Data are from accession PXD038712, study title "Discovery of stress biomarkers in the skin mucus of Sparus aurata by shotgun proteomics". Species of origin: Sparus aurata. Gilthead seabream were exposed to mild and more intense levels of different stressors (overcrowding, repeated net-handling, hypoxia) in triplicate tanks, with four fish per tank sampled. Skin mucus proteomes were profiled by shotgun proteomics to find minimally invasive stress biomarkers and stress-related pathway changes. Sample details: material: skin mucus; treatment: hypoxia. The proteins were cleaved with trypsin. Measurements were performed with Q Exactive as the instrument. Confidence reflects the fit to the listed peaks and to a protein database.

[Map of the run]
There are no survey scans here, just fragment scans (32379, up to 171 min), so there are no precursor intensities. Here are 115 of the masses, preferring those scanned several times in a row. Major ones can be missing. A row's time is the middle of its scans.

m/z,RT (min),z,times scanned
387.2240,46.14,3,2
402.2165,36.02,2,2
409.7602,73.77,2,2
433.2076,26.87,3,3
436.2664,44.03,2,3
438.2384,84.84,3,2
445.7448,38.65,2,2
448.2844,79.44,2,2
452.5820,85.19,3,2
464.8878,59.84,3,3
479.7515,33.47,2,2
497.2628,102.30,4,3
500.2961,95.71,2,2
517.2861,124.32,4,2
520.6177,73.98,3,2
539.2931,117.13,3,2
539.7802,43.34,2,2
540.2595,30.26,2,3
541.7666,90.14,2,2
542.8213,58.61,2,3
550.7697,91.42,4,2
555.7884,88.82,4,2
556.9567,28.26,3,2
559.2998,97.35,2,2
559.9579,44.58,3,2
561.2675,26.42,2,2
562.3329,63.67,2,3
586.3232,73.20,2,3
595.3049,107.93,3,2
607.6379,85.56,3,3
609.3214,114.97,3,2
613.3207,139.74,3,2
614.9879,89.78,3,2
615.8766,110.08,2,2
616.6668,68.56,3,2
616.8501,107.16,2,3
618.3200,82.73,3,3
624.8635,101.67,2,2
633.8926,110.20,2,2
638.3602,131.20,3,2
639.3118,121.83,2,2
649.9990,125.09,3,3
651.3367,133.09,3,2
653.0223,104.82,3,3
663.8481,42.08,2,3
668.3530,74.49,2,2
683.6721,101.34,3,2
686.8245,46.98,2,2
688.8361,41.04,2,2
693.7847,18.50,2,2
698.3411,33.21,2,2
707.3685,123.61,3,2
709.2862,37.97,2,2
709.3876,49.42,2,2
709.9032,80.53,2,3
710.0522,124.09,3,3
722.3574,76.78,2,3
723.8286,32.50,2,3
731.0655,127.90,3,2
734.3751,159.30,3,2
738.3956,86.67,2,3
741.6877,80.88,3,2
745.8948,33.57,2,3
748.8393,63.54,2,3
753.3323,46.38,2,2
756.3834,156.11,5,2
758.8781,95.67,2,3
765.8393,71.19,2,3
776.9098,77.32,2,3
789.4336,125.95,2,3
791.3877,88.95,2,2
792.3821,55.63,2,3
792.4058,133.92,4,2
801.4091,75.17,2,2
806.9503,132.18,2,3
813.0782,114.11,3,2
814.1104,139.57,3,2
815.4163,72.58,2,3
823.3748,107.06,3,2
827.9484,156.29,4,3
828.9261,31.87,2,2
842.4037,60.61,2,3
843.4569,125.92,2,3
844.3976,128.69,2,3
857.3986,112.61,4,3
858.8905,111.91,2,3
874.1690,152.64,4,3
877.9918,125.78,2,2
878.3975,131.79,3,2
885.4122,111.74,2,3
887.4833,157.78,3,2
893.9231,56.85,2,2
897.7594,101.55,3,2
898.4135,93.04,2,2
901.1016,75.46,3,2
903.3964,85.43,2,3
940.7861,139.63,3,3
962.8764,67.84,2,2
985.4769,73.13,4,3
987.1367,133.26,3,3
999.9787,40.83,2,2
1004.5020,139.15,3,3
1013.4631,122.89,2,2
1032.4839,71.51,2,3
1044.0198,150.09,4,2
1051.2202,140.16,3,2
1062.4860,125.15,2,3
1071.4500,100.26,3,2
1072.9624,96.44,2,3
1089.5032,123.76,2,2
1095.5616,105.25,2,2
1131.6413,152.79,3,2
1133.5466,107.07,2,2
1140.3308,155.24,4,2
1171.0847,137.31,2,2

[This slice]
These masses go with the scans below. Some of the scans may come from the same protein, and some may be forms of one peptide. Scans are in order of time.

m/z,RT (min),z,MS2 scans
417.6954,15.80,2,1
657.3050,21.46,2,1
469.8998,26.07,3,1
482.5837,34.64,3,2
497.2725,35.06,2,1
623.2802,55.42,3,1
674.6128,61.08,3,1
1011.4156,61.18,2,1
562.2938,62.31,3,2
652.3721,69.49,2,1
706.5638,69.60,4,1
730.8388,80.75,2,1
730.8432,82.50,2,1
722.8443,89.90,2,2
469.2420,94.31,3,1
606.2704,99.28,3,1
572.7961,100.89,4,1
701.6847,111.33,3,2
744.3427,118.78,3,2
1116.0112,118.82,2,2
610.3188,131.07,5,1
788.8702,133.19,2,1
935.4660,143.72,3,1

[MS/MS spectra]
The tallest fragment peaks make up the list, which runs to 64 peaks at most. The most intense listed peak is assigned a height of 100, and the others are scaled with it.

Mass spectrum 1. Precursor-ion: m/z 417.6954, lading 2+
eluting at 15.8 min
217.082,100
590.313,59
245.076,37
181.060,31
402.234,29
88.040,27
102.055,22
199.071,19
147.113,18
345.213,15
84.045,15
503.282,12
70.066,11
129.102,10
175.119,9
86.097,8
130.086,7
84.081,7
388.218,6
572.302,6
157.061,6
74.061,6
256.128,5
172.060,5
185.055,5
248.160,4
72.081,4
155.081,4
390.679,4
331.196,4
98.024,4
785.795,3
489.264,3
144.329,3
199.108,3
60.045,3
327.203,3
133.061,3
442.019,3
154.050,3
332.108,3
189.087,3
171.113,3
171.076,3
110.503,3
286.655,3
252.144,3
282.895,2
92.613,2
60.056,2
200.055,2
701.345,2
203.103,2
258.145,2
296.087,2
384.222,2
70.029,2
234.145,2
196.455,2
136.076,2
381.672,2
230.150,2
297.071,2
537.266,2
Proposed peptide: DETTGPSK
Assignment confidence: 98%
Alternative assignments: none
Ions assigned: 60.05 (Imm-S) | 70.07 (Imm-P) | 74.06 (Imm-T) | 84.05 (Imm-E-H2O) | 84.08 (Imm-K-NH3) | 88.04 (a1) | 102.06 (Imm-E) | 129.10 (y1-H2O) | 130.09 (y1-NH3) | 147.11 (y1) | 155.08 (int. GP) | 203.10 (int. TT) | 217.08 (a2) | 234.15 (y2) | 245.08 (b2) | 256.13 (int. TGP) | 286.66 (y6-H2O 2+) | 331.20 (y3) | 388.22 (y4) | 489.26 (y5) | 572.30 (y6-H2O) | 590.31 (y6) | 701.35 (y7-H2O)
Further peaks fit a co-eluting peptide: DESTGPTK [z=2] - 248.16 (y2) | 332.11 (b3) | 345.21 (y3) | 402.23 (y4) | 503.28 (y5)

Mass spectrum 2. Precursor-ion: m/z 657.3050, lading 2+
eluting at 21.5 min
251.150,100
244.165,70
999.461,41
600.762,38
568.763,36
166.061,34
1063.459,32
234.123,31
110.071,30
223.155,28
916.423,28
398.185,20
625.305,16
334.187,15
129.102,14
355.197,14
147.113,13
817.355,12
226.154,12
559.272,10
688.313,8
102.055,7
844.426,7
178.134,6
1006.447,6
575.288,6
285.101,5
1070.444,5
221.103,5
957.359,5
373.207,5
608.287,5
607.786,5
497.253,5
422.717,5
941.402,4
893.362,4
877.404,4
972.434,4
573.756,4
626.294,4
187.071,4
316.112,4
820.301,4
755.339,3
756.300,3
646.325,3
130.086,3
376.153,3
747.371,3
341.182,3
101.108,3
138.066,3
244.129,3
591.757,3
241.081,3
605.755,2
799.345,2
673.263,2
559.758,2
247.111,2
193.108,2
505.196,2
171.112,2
Proposed peptide: LHM[+15.9949]VEEGEEPK
Assignment confidence: 99%
Alternative assignments: none
Ions assigned: 101.11 (Imm-K) | 102.06 (Imm-E) | 110.07 (Imm-H) | 129.10 (y1-H2O) | 130.09 (y1-NH3) | 147.11 (y1) | 187.07 (int. EG) | 223.16 (a2) | 226.15 (y2-H2O) | 244.17 (y2) | 247.11 (int. M[+15.9949]V) | 251.15 (b2) | 285.10 (int. HM[+15.9949]) | 316.11 (int. EEG) | 334.19 (b3-CH4SO) | 355.20 (y3-H2O) | 373.21 (y3) | 376.15 (int. M[+15.9949]VE) | 398.19 (b3) | 497.25 (b4) | 505.20 (int. M[+15.9949]VEE) | 559.27 (y5) | 568.76 (y10-CH4SO 2+) | 591.76 (y10-H2O 2+) | 600.76 (y10 2+) | 608.29 (b5-H2O) | 625.31 (precursor-CH4SO 2+) | 626.29 (b5) | 688.31 (y6) | 755.34 (b6) | 799.35 (y7-H2O) | 817.36 (y7) | 877.40 (b8-CH4SO) | 916.42 (y8) | 941.40 (b8) | 999.46 (y9-CH4SO) | 1006.45 (b9-CH4SO) | 1063.46 (y9) | 1070.44 (b9)

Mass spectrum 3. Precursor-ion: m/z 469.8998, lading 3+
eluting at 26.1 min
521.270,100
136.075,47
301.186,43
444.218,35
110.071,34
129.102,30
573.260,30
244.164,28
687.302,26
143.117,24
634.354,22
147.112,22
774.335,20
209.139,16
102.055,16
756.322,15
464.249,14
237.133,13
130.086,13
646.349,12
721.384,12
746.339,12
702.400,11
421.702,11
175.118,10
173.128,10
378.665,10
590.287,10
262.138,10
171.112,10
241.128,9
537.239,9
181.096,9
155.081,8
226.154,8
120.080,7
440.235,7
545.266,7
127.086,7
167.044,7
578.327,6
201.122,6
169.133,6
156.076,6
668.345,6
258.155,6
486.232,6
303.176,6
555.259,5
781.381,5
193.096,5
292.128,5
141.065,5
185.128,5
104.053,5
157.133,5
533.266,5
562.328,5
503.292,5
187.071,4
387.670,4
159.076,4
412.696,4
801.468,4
Proposed peptide: not identified

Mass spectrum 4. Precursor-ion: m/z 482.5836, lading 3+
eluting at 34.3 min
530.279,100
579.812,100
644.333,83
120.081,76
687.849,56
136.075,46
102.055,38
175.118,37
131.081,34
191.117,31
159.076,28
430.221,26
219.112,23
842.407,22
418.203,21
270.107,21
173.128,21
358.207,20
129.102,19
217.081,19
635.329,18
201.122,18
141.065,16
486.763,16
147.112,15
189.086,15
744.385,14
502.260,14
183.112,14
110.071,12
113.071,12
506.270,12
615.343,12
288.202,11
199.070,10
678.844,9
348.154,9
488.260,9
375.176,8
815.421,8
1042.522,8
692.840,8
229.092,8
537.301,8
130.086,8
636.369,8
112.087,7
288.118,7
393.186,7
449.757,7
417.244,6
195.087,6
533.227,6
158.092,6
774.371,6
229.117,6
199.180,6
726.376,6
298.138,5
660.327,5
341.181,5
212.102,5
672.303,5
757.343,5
Proposed peptide: ASEVSIGIRDNER
Assignment confidence: 99%
Alternative assignments: none
Ions assigned: 102.06 (Imm-E) | 112.09 (Imm-R-NH3) | 131.08 (a2) | 141.07 (b2-H2O) | 158.09 (y1-NH3) | 159.08 (b2) | 173.13 (int. SI-CO) | 175.12 (y1) | 183.11 (int. SI-H2O) | 189.09 (int. SE-CO) | 199.07 (int. SE-H2O) | 201.12 (int. SI) | 217.08 (int. SE) | 229.12 (int. EV) | 270.11 (b3-H2O) | 288.12 (b3) | 418.20 (y3) | 430.22 (y7 2+) | 486.76 (y8 2+) | 530.28 (y9 2+) | 533.23 (y4) | 579.81 (y10 2+) | 635.33 (y11-H2O 2+) | 672.30 (y5-NH3) | 678.84 (y12-H2O 2+) | 687.85 (y12 2+) | 842.41 (y7-NH3) | 1042.52 (y9-NH3)

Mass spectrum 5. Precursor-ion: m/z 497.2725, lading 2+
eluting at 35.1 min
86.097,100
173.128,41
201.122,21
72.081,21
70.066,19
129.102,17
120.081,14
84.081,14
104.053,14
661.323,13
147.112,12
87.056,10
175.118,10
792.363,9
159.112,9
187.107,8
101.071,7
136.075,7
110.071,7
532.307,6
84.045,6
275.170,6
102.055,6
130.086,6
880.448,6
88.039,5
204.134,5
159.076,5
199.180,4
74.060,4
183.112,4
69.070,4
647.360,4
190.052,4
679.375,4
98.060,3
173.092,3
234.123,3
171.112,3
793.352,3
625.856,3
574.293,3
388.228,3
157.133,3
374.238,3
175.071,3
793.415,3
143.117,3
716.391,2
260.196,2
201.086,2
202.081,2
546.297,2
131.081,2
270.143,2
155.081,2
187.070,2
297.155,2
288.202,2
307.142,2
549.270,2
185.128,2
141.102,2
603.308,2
Proposed peptide: ISNFGTVAGK
Assignment confidence: 99%
Alternative assignments: none
Ions assigned: 72.08 (Imm-V) | 74.06 (Imm-T) | 84.08 (Imm-K-NH3) | 86.10 (Imm-L/I) | 87.06 (Imm-N) | 120.08 (Imm-F) | 129.10 (y1-H2O) | 130.09 (y1-NH3) | 131.08 (int. GT-CO) | 143.12 (int. VA-CO) | 147.11 (y1) | 159.08 (int. GT) | 171.11 (int. VA) | 173.13 (a2) | 183.11 (b2-H2O) | 187.11 (y2-NH3) | 201.12 (b2) | 202.08 (int. SN) | 204.13 (y2) | 275.17 (y3) | 297.16 (b3-H2O) | 374.24 (y4) | 532.31 (y6) | 679.38 (y7) | 793.42 (y8) | 880.45 (y9)
Further peaks fit a co-eluting peptide: SLMSADNVR [z=2] - 175.12 (y1) | 388.23 (y3) | 574.29 (y5) | 661.32 (y6) | 792.36 (y7)

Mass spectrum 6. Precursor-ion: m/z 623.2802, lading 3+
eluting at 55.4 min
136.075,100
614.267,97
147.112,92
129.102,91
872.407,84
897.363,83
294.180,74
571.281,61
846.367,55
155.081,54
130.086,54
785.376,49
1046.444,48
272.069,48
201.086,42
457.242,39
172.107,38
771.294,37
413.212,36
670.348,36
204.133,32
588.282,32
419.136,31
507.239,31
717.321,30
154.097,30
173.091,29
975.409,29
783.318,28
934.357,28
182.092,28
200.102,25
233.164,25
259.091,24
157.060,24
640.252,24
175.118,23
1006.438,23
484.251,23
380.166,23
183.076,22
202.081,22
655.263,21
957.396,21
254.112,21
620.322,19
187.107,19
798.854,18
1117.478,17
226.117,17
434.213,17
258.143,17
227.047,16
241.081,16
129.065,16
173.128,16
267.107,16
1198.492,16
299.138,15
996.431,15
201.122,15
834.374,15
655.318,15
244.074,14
Proposed peptide: C[+57.0215]Q[-17.0265]FVHQNVSDVSAHEK
Assignment confidence: 40%
Alternative assignments: none
Ions assigned: 129.10 (y1-H2O) | 130.09 (y1-NH3) | 147.11 (y1) | 244.07 (a2) | 258.14 (y2-H2O) | 272.07 (b2) | 380.17 (int. HQN) | 413.21 (y3) | 419.14 (b3) | 484.25 (y4) | 571.28 (y5) | 655.26 (b5) | 670.35 (y6) | 783.32 (b6) | 785.38 (y7) | 872.41 (y8) | 897.36 (b7) | 996.43 (b8) | 1198.49 (b10)

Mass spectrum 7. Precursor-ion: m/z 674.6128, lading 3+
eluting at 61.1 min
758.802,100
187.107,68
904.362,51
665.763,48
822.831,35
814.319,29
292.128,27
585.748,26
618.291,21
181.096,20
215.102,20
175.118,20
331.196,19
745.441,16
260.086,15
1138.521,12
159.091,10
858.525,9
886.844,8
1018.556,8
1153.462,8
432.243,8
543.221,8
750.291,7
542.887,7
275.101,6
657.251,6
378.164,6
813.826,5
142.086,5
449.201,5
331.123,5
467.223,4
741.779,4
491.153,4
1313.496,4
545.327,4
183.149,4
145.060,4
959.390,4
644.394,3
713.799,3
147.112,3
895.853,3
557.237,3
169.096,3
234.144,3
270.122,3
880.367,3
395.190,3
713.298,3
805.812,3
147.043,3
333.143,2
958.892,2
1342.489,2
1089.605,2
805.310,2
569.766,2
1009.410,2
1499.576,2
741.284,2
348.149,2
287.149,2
Proposed peptide: DVYQWC[+57.0215]GSEC[+57.0215]NRYER
Assignment confidence: 99%
Alternative assignments: none
Ions assigned: 145.06 (int. GS) | 159.09 (Imm-W) | 175.12 (y1) | 187.11 (a2) | 215.10 (b2) | 292.13 (int. YQ) | 378.16 (b3) | 449.20 (y6 2+) | 467.22 (y3) | 491.15 (int. SEC[+57.0215]N) | 557.24 (y8 2+) | 585.75 (y9 2+) | 657.25 (y10-NH3 2+) | 665.76 (y10 2+) | 750.29 (y11-NH3 2+) | 758.80 (y11 2+) | 813.83 (y12-H2O 2+) | 814.32 (y12-NH3 2+) | 822.83 (y12 2+) | 880.37 (y6-NH3) | 895.85 (y13-NH3 2+) | 904.36 (y13 2+) | 1009.41 (y7-NH3) | 1153.46 (y9-NH3) | 1313.50 (y10-NH3) | 1499.58 (y11-NH3)

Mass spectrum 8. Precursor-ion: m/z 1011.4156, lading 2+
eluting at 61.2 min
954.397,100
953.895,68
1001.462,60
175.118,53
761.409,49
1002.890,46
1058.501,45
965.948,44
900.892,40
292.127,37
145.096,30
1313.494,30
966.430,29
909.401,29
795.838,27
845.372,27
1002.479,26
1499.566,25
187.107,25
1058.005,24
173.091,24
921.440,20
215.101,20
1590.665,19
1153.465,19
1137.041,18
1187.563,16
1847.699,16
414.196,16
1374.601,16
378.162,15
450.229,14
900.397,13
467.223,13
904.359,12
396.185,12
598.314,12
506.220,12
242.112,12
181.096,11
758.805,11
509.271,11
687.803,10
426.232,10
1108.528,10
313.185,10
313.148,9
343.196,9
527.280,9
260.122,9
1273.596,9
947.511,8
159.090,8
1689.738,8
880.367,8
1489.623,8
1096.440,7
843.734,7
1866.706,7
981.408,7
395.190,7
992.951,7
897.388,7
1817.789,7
Same neutral mass as scan 7, in a different charge state and at about the same time. Shared peaks include scan 7's b2, b3, y1, y3, y11 2+ and y13 2+.
Proposed peptide: DVYQWC[+57.0215]GSEC[+57.0215]NRYER
Assignment confidence: 99%
Alternative assignments: none
Ions assigned: 159.09 (Imm-W) | 175.12 (y1) | 187.11 (a2) | 215.10 (b2) | 378.16 (b3) | 467.22 (y3) | 506.22 (b4) | 758.81 (y11 2+) | 880.37 (y6-NH3) | 897.39 (y6) | 904.36 (y13 2+) | 953.90 (y14 2+) | 954.40 (y14 2+ isotope) | 1002.89 (precursor-NH3 2+) | 1096.44 (y8-NH3) | 1153.47 (y9-NH3) | 1313.49 (y10-NH3) | 1499.57 (y11-NH3) | 1847.70 (b14)

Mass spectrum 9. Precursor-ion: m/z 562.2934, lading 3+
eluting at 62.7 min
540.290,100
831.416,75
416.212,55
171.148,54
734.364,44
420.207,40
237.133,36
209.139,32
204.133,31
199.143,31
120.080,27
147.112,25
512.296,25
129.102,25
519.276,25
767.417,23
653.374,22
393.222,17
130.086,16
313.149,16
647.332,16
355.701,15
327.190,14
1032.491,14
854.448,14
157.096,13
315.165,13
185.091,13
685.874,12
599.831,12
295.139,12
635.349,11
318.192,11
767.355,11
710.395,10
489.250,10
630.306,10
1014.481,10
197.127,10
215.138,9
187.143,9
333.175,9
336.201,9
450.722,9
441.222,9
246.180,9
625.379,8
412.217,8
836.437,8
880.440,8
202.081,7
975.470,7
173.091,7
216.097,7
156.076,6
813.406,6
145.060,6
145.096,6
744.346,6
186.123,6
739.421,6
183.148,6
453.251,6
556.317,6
Proposed peptide: HVVGFLGGSPSQVSEGK
Assignment confidence: 99%
Alternative assignments: none
Ions assigned: 120.08 (Imm-F) | 129.10 (y1-H2O) | 130.09 (y1-NH3) | 145.06 (int. GS) | 147.11 (y1) | 157.10 (int. VG) | 171.15 (int. VV-CO) | 185.09 (int. SP) | 186.12 (y2-H2O) | 199.14 (int. VV) | 202.08 (int. GGS) | 204.13 (y2) | 209.14 (a2) | 216.10 (int. SQ) | 237.13 (b2) | 295.14 (int. PSQ-H2O) | 313.15 (int. PSQ) | 315.17 (y3-H2O) | 318.19 (b3-H2O) | 327.19 (b6 2+) | 333.18 (y3) | 336.20 (b3) | 355.70 (b7 2+) | 393.22 (b4) | 412.22 (int. PSQV) | 416.21 (y8 2+) | 420.21 (y4) | 450.72 (y9-H2O 2+) | 512.30 (a5) | 519.28 (y5) | 540.29 (b5) | 625.38 (a6) | 630.31 (y6-NH3) | 647.33 (y6) | 653.37 (b6) | 710.40 (b7) | 734.36 (y7) | 739.42 (a8) | 767.42 (b8) | 813.41 (y8-H2O) | 831.42 (y8) | 836.44 (b9-H2O) | 854.45 (b9) | 975.47 (y10) | 1014.48 (y11-H2O) | 1032.49 (y11)

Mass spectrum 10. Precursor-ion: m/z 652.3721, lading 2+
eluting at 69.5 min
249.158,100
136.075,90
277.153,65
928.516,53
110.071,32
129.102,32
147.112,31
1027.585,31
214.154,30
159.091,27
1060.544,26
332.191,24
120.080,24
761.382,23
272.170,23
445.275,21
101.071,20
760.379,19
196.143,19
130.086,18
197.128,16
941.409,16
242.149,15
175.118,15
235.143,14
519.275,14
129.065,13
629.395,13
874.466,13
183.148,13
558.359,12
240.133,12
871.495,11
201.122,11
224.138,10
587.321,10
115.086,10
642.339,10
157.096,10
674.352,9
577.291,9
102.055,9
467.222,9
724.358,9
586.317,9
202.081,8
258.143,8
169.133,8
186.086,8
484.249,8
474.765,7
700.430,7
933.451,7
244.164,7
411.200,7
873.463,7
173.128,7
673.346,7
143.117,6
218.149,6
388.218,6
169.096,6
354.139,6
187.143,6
Proposed peptide: LYVGGNAALIGQK
Assignment confidence: 99%
Alternative assignments: none
Ions assigned: 101.07 (Imm-Q) | 129.10 (y1-H2O) | 130.09 (y1-NH3) | 136.08 (Imm-Y) | 147.11 (y1) | 157.10 (int. VG) | 186.09 (int. NA) | 249.16 (a2) | 258.14 (y2-NH3) | 277.15 (b2) | 332.19 (y3) | 445.28 (y4) | 558.36 (y5) | 629.40 (y6) | 700.43 (y7) | 871.50 (y9) | 928.52 (y10) | 1027.59 (y11)

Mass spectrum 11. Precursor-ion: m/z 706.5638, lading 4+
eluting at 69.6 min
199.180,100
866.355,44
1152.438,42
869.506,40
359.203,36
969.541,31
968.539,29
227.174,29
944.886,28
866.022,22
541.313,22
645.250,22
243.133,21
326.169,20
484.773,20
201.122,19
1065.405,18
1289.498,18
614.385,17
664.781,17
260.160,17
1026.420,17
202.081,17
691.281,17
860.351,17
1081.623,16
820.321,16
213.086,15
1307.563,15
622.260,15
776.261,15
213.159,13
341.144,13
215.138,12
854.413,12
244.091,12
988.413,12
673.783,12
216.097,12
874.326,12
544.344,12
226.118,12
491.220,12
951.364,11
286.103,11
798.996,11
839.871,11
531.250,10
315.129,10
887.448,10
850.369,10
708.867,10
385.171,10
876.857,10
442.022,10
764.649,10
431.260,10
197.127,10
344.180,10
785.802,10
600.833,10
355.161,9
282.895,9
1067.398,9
Proposed peptide: LLSNSQQYHDTFVHSNMEC[+57.0215]GDSPR as its M+1 isotope
Assignment confidence: 95%
Alternative assignments: none
Ions assigned: 199.18 (a2) | 227.17 (b2) | 359.20 (y3) | 531.25 (y5) | 645.25 (y11 2+) | 691.28 (y6) | 799.00 (y20 3+) | 820.32 (y7) | 866.02 (y22 3+) | 866.36 (y22 3+ isotope) | 944.89 (y16 2+) | 951.36 (y8) | 1026.42 (y17 2+) | 1065.41 (y9) | 1152.44 (y10) | 1289.50 (y11)

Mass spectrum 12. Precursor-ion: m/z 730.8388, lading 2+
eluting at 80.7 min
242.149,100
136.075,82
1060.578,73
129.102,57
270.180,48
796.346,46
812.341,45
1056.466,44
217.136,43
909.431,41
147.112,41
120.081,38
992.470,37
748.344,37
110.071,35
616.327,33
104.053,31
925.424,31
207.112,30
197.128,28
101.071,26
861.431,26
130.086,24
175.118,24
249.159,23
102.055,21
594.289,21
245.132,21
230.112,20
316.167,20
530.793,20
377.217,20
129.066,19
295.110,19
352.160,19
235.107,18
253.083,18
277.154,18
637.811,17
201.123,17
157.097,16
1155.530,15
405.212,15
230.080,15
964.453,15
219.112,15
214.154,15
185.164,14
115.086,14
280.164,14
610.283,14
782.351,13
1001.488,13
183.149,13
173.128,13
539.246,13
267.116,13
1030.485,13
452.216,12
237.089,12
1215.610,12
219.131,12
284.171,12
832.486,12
Proposed peptide: GALYMISDASGTM[+15.9949]K
Assignment confidence: 98%
Alternative assignments: none
Ions assigned: 101.07 (a2) | 104.05 (Imm-M) | 129.07 (b2) | 129.10 (y1-H2O) | 130.09 (y1-NH3) | 136.08 (Imm-Y) | 147.11 (y1) | 214.15 (a3) | 242.15 (b3) | 377.22 (a4) | 405.21 (b4) | 452.22 (y4) | 539.25 (y5) | 610.28 (y6) | 748.34 (y8-CH4SO) | 812.34 (y8) | 861.43 (y9-CH4SO) | 925.42 (y9) | 992.47 (y10-CH4SO) | 1056.47 (y10) | 1155.53 (y11-CH4SO)

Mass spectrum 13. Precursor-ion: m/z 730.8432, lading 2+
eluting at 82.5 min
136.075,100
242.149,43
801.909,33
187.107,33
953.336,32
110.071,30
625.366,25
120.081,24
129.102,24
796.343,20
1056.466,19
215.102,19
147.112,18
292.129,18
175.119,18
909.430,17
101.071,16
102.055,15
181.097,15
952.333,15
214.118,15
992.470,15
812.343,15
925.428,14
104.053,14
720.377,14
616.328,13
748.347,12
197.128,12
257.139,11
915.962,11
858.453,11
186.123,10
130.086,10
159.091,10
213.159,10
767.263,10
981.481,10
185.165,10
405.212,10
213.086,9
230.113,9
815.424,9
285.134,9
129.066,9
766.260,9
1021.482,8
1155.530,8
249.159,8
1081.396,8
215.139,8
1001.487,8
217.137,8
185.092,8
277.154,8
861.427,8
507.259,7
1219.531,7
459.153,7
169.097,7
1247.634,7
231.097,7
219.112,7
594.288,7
Same precursor as scan 12, but 2 min later. A modification may sit on another residue here, which would move the fragments between the two sites. Recurring here: scan 12's b2, b3, b4, y1 and y10.
Proposed peptide: GALYM[+15.9949]ISDASGTMK
Assignment confidence: 80%
Alternative assignments: GALYMISDASGTM[+15.9949]K (confidence 20%)
The peaks do not settle the modification site.
Ions assigned, taking the likeliest candidate: 101.07 (a2) | 104.05 (Imm-M) | 129.07 (b2) | 129.10 (y1-H2O) | 130.09 (y1-NH3) | 136.08 (Imm-Y) | 147.11 (y1) | 242.15 (b3) | 405.21 (b4) | 594.29 (y6) | 796.34 (y8) | 909.43 (y9) | 992.47 (y10-CH4SO) | 1056.47 (y10) | 1155.53 (y11-CH4SO) | 1219.53 (y11)

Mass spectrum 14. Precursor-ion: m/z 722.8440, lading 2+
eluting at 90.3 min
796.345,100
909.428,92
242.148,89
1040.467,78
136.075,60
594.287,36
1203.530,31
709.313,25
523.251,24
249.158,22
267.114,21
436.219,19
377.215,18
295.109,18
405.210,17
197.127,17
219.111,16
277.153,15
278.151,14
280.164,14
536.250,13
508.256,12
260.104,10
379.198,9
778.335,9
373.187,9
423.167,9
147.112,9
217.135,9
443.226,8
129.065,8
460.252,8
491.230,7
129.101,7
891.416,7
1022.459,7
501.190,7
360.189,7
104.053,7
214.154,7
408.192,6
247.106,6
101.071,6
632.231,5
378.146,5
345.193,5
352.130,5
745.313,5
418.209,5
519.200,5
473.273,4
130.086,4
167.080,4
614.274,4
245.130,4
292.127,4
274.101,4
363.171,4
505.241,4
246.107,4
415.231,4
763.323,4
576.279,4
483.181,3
Relative to scan 12, this peptide measures about 15.99 Da lighter. Shared peaks include scan 12's b2, b3, b4 and y1. Shifted by that mass: that scan's y4 to 436.22, y5 to 523.25, y6 to 594.29, y8 to 796.35, y9 to 909.43.
Proposed peptide: GALYMISDASGTMK
Assignment confidence: 99%
Alternative assignments: none
Ions assigned: 101.07 (a2) | 104.05 (Imm-M) | 129.07 (b2) | 129.10 (y1-H2O) | 130.09 (y1-NH3) | 136.08 (Imm-Y) | 147.11 (y1) | 214.15 (a3) | 217.14 (int. MI-CO) | 242.15 (b3) | 245.13 (int. MI) | 246.11 (int. SGT) | 249.16 (int. LY-CO) | 267.11 (int. YM-CO) | 274.10 (int. SDA) | 277.15 (int. LY) | 278.15 (y2) | 295.11 (int. YM) | 377.22 (a4) | 379.20 (y3) | 405.21 (b4) | 408.19 (int. LYM) | 418.21 (y4-H2O) | 436.22 (y4) | 505.24 (y5-H2O) | 508.26 (a5) | 523.25 (y5) | 536.25 (b5) | 576.28 (y6-H2O) | 594.29 (y6) | 709.31 (y7) | 778.34 (y8-H2O) | 796.35 (y8) | 891.42 (y9-H2O) | 909.43 (y9) | 1022.46 (y10-H2O) | 1040.47 (y10) | 1203.53 (y11)

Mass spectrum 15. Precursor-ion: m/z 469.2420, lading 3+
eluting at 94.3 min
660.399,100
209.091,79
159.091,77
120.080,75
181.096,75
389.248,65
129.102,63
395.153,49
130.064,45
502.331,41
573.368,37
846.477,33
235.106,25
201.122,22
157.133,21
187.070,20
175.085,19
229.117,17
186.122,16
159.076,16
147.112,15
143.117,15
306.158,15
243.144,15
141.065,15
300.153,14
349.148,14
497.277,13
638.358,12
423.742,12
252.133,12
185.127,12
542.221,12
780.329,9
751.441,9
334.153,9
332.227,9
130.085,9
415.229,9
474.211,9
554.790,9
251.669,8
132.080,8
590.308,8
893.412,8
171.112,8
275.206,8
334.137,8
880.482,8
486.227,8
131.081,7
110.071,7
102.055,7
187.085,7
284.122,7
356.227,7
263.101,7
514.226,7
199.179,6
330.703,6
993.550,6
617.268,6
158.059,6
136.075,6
Proposed peptide: EPADFWSALGGKK
Assignment confidence: 99%
Alternative assignments: none
Ions assigned: 102.06 (a1) | 120.08 (Imm-F) | 129.10 (y1-H2O) | 130.09 (y1-NH3) | 131.08 (int. SA-CO) | 141.07 (int. SA-H2O) | 143.12 (int. LG-CO) | 147.11 (y1) | 157.13 (int. AL-CO) | 159.08 (int. SA) | 159.09 (Imm-W) | 171.11 (int. LG) | 185.13 (int. AL) | 186.12 (int. GK) | 187.07 (int. AD) | 209.09 (b2-H2O) | 235.11 (int. DF-CO) | 243.14 (int. GGK) | 251.67 (y5 2+) | 263.10 (int. DF) | 275.21 (y2) | 284.12 (int. PAD) | 306.16 (int. FW-CO) | 330.70 (y7 2+) | 332.23 (y3) | 334.14 (int. ADF) | 334.15 (int. FW) | 356.23 (int. LGGK) | 389.25 (y4) | 395.15 (b4-H2O) | 415.23 (y8-NH3 2+) | 423.74 (y8 2+) | 497.28 (y9 2+) | 502.33 (y5) | 542.22 (b5-H2O) | 554.79 (y10 2+) | 573.37 (y6) | 590.31 (y11 2+) | 617.27 (int. PADFW) | 660.40 (y7) | 846.48 (y8) | 993.55 (y9)

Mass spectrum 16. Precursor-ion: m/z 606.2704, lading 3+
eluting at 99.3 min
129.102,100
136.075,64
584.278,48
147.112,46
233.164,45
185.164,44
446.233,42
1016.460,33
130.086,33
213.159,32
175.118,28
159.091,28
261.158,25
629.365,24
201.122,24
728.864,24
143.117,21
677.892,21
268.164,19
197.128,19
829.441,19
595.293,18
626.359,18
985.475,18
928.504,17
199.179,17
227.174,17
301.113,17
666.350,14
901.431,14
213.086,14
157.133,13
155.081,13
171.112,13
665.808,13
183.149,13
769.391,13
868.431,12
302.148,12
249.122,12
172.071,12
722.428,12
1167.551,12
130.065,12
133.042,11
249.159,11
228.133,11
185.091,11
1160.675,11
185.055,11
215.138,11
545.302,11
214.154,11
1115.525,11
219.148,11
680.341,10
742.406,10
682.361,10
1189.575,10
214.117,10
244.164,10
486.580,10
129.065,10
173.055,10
Proposed peptide: DGQWYPDWSHVPSSR
Assignment confidence: 99%
Alternative assignments: none
Ions assigned: 136.08 (Imm-Y) | 159.09 (Imm-W) | 173.06 (b2) | 175.12 (y1) | 301.11 (b3) | 446.23 (y4) | 545.30 (y5) | 584.28 (y10 2+) | 665.81 (y11 2+) | 682.36 (y6) | 769.39 (y7) | 1167.55 (y10)

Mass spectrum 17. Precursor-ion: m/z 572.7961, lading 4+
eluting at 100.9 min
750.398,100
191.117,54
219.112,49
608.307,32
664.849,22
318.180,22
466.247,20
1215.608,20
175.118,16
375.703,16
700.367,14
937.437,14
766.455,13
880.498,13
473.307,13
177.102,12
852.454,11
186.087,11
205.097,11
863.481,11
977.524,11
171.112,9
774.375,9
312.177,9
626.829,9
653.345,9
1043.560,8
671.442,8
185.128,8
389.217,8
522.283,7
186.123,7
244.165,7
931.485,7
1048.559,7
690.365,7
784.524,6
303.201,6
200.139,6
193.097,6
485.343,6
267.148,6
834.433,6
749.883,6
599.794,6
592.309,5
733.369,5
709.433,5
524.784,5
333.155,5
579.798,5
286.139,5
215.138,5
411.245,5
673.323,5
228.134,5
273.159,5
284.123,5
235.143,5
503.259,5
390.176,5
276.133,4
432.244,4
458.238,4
Proposed peptide: GKFPDATGYVGFANLPNQVHR
Assignment confidence: 99%
Alternative assignments: none
Ions assigned: 175.12 (y1) | 186.12 (b2) | 276.13 (int. GFA) | 284.12 (int. PDA) | 312.18 (y2) | 333.16 (int. FAN) | 375.70 (y6 2+) | 390.18 (int. GFAN) | 411.25 (y3) | 432.24 (y7 2+) | 524.78 (y9 2+) | 626.83 (y11 2+) | 653.35 (y5) | 733.37 (y6-NH3) | 750.40 (y6) | 774.38 (b8) | 863.48 (y7) | 937.44 (b9) | 977.52 (y8) | 1048.56 (y9)

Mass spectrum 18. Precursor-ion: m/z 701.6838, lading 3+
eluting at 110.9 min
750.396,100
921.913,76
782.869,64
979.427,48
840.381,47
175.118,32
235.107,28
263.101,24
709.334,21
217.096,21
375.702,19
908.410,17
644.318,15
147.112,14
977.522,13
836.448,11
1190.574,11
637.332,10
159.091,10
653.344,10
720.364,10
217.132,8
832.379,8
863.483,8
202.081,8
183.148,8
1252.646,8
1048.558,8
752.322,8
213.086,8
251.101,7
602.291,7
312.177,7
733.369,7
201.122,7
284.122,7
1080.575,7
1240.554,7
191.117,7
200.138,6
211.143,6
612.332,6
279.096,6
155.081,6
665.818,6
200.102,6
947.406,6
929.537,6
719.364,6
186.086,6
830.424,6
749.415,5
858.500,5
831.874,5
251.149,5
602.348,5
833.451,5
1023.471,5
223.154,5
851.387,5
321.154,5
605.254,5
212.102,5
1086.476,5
Relative to scan 17, this peptide measures about 185.13 Da lighter. Shared peaks include that scan's y1, y2, y5, y6, y6 2+, y7, y8 and y9. Moved by the same mass: scan 17's b9 to 752.32 (b7 here).
Proposed peptide: FPDATGYVGFANLPNQVHR
Assignment confidence: 98%
Alternative assignments: none
Ions assigned: 175.12 (y1) | 217.13 (a2) | 284.12 (int. PDA) | 312.18 (y2) | 375.70 (y6 2+) | 605.25 (int. PDATGY) | 653.34 (y5) | 733.37 (y6-NH3) | 750.40 (y6) | 752.32 (b7) | 851.39 (b8) | 863.48 (y7) | 908.41 (b9) | 977.52 (y8) | 1048.56 (y9) | 1240.55 (b12) | 1252.65 (y11)

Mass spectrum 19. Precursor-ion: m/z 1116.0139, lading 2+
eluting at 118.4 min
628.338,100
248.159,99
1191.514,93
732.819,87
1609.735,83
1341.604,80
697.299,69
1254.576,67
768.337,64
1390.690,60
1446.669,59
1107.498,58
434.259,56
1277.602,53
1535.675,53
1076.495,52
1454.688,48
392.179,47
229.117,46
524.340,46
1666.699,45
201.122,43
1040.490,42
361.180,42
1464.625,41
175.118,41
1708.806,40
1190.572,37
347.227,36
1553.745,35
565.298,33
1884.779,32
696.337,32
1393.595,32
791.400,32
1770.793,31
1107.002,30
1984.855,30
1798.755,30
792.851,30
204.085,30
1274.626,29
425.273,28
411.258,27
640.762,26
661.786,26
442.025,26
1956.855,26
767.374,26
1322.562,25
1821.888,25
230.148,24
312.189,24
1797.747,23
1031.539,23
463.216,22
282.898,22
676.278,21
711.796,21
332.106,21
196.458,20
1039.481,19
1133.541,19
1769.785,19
Proposed peptide: LAEQAERYDDMAAAMMSVTK
Assignment confidence: 99%
Alternative assignments: none
Ions assigned: 201.12 (int. VT) | 230.15 (y2-H2O) | 248.16 (y2) | 347.23 (y3) | 434.26 (y4) | 565.30 (y5) | 661.79 (b11 2+) | 696.34 (y6) | 697.30 (b12 2+) | 732.82 (b13 2+) | 767.37 (y7) | 768.34 (b14 2+) | 1040.49 (y10) | 1076.50 (b9) | 1107.00 (precursor-H2O 2+) | 1107.50 (precursor-NH3 2+) | 1191.51 (b10) | 1322.56 (b11) | 1393.60 (b12) | 1464.63 (b13) | 1535.68 (b14) | 1666.70 (b15) | 1797.75 (b16) | 1798.76 (b16 isotope) | 1884.78 (b17)

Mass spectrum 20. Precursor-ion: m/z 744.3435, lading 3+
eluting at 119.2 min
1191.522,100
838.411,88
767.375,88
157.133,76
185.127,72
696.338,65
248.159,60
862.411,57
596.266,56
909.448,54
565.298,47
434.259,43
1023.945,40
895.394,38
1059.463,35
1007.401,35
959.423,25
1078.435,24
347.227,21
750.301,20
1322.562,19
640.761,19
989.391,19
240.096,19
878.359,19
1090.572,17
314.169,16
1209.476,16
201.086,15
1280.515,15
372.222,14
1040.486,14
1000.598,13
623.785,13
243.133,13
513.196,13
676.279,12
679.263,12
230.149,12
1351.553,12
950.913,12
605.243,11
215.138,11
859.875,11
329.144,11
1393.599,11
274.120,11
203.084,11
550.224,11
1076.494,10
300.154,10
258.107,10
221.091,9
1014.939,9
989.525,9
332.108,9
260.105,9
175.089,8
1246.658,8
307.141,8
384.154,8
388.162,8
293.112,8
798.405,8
Same neutral mass as scan 19, at another charge. Recurring here: that scan's b12, y2, y3, y4, y5, y6, y7 and y10.
Proposed peptide: LAEQAERYDDMAAAMMSVTK
Assignment confidence: 99%
Alternative assignments: none
Ions assigned: 157.13 (a2) | 175.09 (int. MA-CO) | 185.13 (b2) | 201.09 (int. AE) | 203.08 (int. MA) | 230.15 (y2-H2O) | 240.10 (int. EQ-H2O) | 248.16 (y2) | 258.11 (int. EQ) | 274.12 (int. MAA) | 314.17 (b3) | 329.14 (int. AEQ) | 347.23 (y3) | 434.26 (y4) | 550.22 (int. RYDD) | 565.30 (y5) | 596.27 (b10 2+) | 696.34 (y6) | 767.38 (y7) | 798.41 (b7) | 838.41 (y8) | 859.88 (y15 2+) | 895.39 (y16 2+) | 909.45 (y9) | 950.91 (y17-NH3 2+) | 959.42 (y17 2+) | 1014.94 (y18-H2O 2+) | 1023.95 (y18 2+) | 1040.49 (y10) | 1059.46 (y19 2+) | 1076.49 (b9) | 1191.52 (b10) | 1322.56 (b11) | 1393.60 (b12)

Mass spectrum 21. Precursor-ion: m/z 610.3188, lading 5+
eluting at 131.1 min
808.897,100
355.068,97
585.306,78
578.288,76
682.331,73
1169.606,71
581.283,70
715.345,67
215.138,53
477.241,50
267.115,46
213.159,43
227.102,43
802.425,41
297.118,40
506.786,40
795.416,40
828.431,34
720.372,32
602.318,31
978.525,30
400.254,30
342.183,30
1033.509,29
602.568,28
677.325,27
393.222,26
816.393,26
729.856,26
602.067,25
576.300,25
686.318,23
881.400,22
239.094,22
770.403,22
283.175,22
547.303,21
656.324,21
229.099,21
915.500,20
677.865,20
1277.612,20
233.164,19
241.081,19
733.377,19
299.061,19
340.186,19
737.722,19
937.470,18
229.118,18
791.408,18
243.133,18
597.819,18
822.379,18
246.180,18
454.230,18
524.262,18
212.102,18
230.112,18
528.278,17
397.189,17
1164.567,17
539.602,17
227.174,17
Proposed peptide: VTQGQEPPHLMSLFQGKPMIIHTGGTSR
Assignment confidence: 90%
Alternative assignments: none
Ions assigned: 283.18 (int. GKP) | 342.18 (int. PMI) | 477.24 (y5) | 576.30 (y11-H2O 2+) | 578.29 (y6) | 585.31 (y11 2+) | 677.87 (y13 2+) | 715.35 (y7) | 733.38 (y14-NH3 2+) | 737.72 (y20 3+) | 802.43 (y22 3+) | 828.43 (y8) | 1169.61 (y11)

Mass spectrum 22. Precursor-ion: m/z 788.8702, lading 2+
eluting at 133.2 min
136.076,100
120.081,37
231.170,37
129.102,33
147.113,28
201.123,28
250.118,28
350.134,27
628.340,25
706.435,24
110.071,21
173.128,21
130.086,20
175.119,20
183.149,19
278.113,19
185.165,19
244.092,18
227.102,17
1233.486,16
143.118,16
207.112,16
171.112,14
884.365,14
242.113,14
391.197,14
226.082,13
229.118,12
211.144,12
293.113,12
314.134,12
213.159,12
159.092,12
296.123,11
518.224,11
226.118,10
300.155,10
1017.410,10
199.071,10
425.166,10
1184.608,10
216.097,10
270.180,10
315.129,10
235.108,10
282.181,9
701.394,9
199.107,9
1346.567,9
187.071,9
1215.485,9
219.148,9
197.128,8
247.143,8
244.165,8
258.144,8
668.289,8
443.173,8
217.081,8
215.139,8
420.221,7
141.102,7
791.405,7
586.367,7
Proposed peptide: ESPESEGPAYEGLVL
Assignment confidence: 90%
Alternative assignments: none
Ions assigned: 136.08 (Imm-Y) | 199.07 (b2-H2O) | 213.16 (y2-H2O) | 217.08 (b2) | 226.12 (int. GPA) | 231.17 (y2) | 270.18 (int. GLV) | 296.12 (b3-H2O) | 300.16 (int. EGL) | 314.13 (b3) | 350.13 (int. YEG) | 425.17 (b4-H2O) | 443.17 (b4) | 518.22 (int. PAYEG) | 884.37 (b9) | 1215.49 (b12-H2O) | 1233.49 (b12) | 1346.57 (b13)

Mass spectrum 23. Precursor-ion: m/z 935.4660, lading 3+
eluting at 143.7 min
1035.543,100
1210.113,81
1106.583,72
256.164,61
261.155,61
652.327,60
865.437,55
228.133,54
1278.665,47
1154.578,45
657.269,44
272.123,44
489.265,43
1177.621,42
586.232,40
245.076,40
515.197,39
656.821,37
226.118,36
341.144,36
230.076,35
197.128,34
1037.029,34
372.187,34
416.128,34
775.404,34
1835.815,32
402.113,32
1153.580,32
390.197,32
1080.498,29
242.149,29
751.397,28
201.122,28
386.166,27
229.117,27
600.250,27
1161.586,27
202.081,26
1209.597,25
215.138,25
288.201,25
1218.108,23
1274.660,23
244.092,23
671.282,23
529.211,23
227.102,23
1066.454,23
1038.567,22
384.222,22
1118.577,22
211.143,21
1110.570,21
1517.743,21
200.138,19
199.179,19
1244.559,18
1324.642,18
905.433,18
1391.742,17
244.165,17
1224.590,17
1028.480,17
Proposed peptide: GVDNPSC[+57.0215]AEIRDVLTAAGLNVYVENK
Assignment confidence: 99%
Alternative assignments: none
Ions assigned: 242.15 (int. AGL) | 261.16 (y2) | 272.12 (b3) | 372.19 (y3-H2O) | 384.22 (int. GLNV) | 386.17 (b4) | 390.20 (y3) | 489.27 (y4) | 652.33 (y5) | 751.40 (y6) | 865.44 (y7) | 1035.54 (y9) | 1106.58 (y10) | 1161.59 (y21 2+) | 1177.62 (y11) | 1210.11 (y22 2+) | 1278.67 (y12) | 1324.64 (y24 2+) | 1391.74 (y13)

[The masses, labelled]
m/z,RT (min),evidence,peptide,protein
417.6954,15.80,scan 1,DETTGPSK,scinlb
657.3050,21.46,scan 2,LHM[+15.9949]VEEGEEPK,scinlb
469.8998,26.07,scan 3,unassigned,-
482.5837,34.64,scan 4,ASEVSIGIRDNER,scinlb
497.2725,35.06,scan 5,ISNFGTVAGK,Si:dkey-85k7.12 (A0A671UR72)
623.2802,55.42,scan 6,C[+57.0215]Q[-17.0265]FVHQNVSDVSAHEK (only a guess),"Si:dkey-85k7.12 (A0A671UR72), if the peptide is right"
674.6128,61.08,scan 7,DVYQWC[+57.0215]GSEC[+57.0215]NRYER,scinlb
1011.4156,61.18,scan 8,DVYQWC[+57.0215]GSEC[+57.0215]NRYER,scinlb
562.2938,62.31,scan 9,HVVGFLGGSPSQVSEGK,scinlb
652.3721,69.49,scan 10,LYVGGNAALIGQK,ADPGK
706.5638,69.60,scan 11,LLSNSQQYHDTFVHSNMEC[+57.0215]GDSPR as its M+1 isotope,Si:dkey-85k7.12 (A0A671UR72)
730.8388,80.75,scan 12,GALYMISDASGTM[+15.9949]K,scinlb
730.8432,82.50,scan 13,GALYM[+15.9949]ISDASGTMK (site uncertain),scinlb
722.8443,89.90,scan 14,GALYMISDASGTMK,scinlb
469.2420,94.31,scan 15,EPADFWSALGGKK,scinlb
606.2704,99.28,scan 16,DGQWYPDWSHVPSSR,NSUN2
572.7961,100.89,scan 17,GKFPDATGYVGFANLPNQVHR,Zgc:63587 (A0A671TJX2)
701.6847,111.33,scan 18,FPDATGYVGFANLPNQVHR,Zgc:63587 (A0A671TJX2)
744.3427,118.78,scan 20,LAEQAERYDDMAAAMMSVTK,"Tyrosine 3-monooxygenase/tryptophan 5-monooxygenase activation protein, beta polypeptide like (A0A671V5M6)"
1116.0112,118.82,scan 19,LAEQAERYDDMAAAMMSVTK,"Tyrosine 3-monooxygenase/tryptophan 5-monooxygenase activation protein, beta polypeptide like (A0A671V5M6)"
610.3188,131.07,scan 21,VTQGQEPPHLMSLFQGKPMIIHTGGTSR,scinlb
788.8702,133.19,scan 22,ESPESEGPAYEGLVL,VPS35
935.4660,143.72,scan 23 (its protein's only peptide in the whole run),GVDNPSC[+57.0215]AEIRDVLTAAGLNVYVENK,srp19 (rests on one peptide)

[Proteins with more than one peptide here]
- Scans 1, 2, 4, 7, 8, 9, 12, 13, 14, 15 and 21: 8 peptides of Scinderin like b (scinlb, A0A671XSP4). These scans cover residues 178-192, 195-207, 213-223, 253-266, 355-362, 481-508 and 575-604 of its 731 residues.
- Scans 5 and 11: 2 peptides of Si:dkey-85k7.12 (A0A671UR72). These scans cover residues 588-611 and 1286-1295 of its 1948 residues. Scan 6 may belong here too.
- Scans 17 and 18: 2 peptides of Zgc:63587 (zgc:63587, A0A671TJX2). These scans cover residues 8-28 of its 348 residues.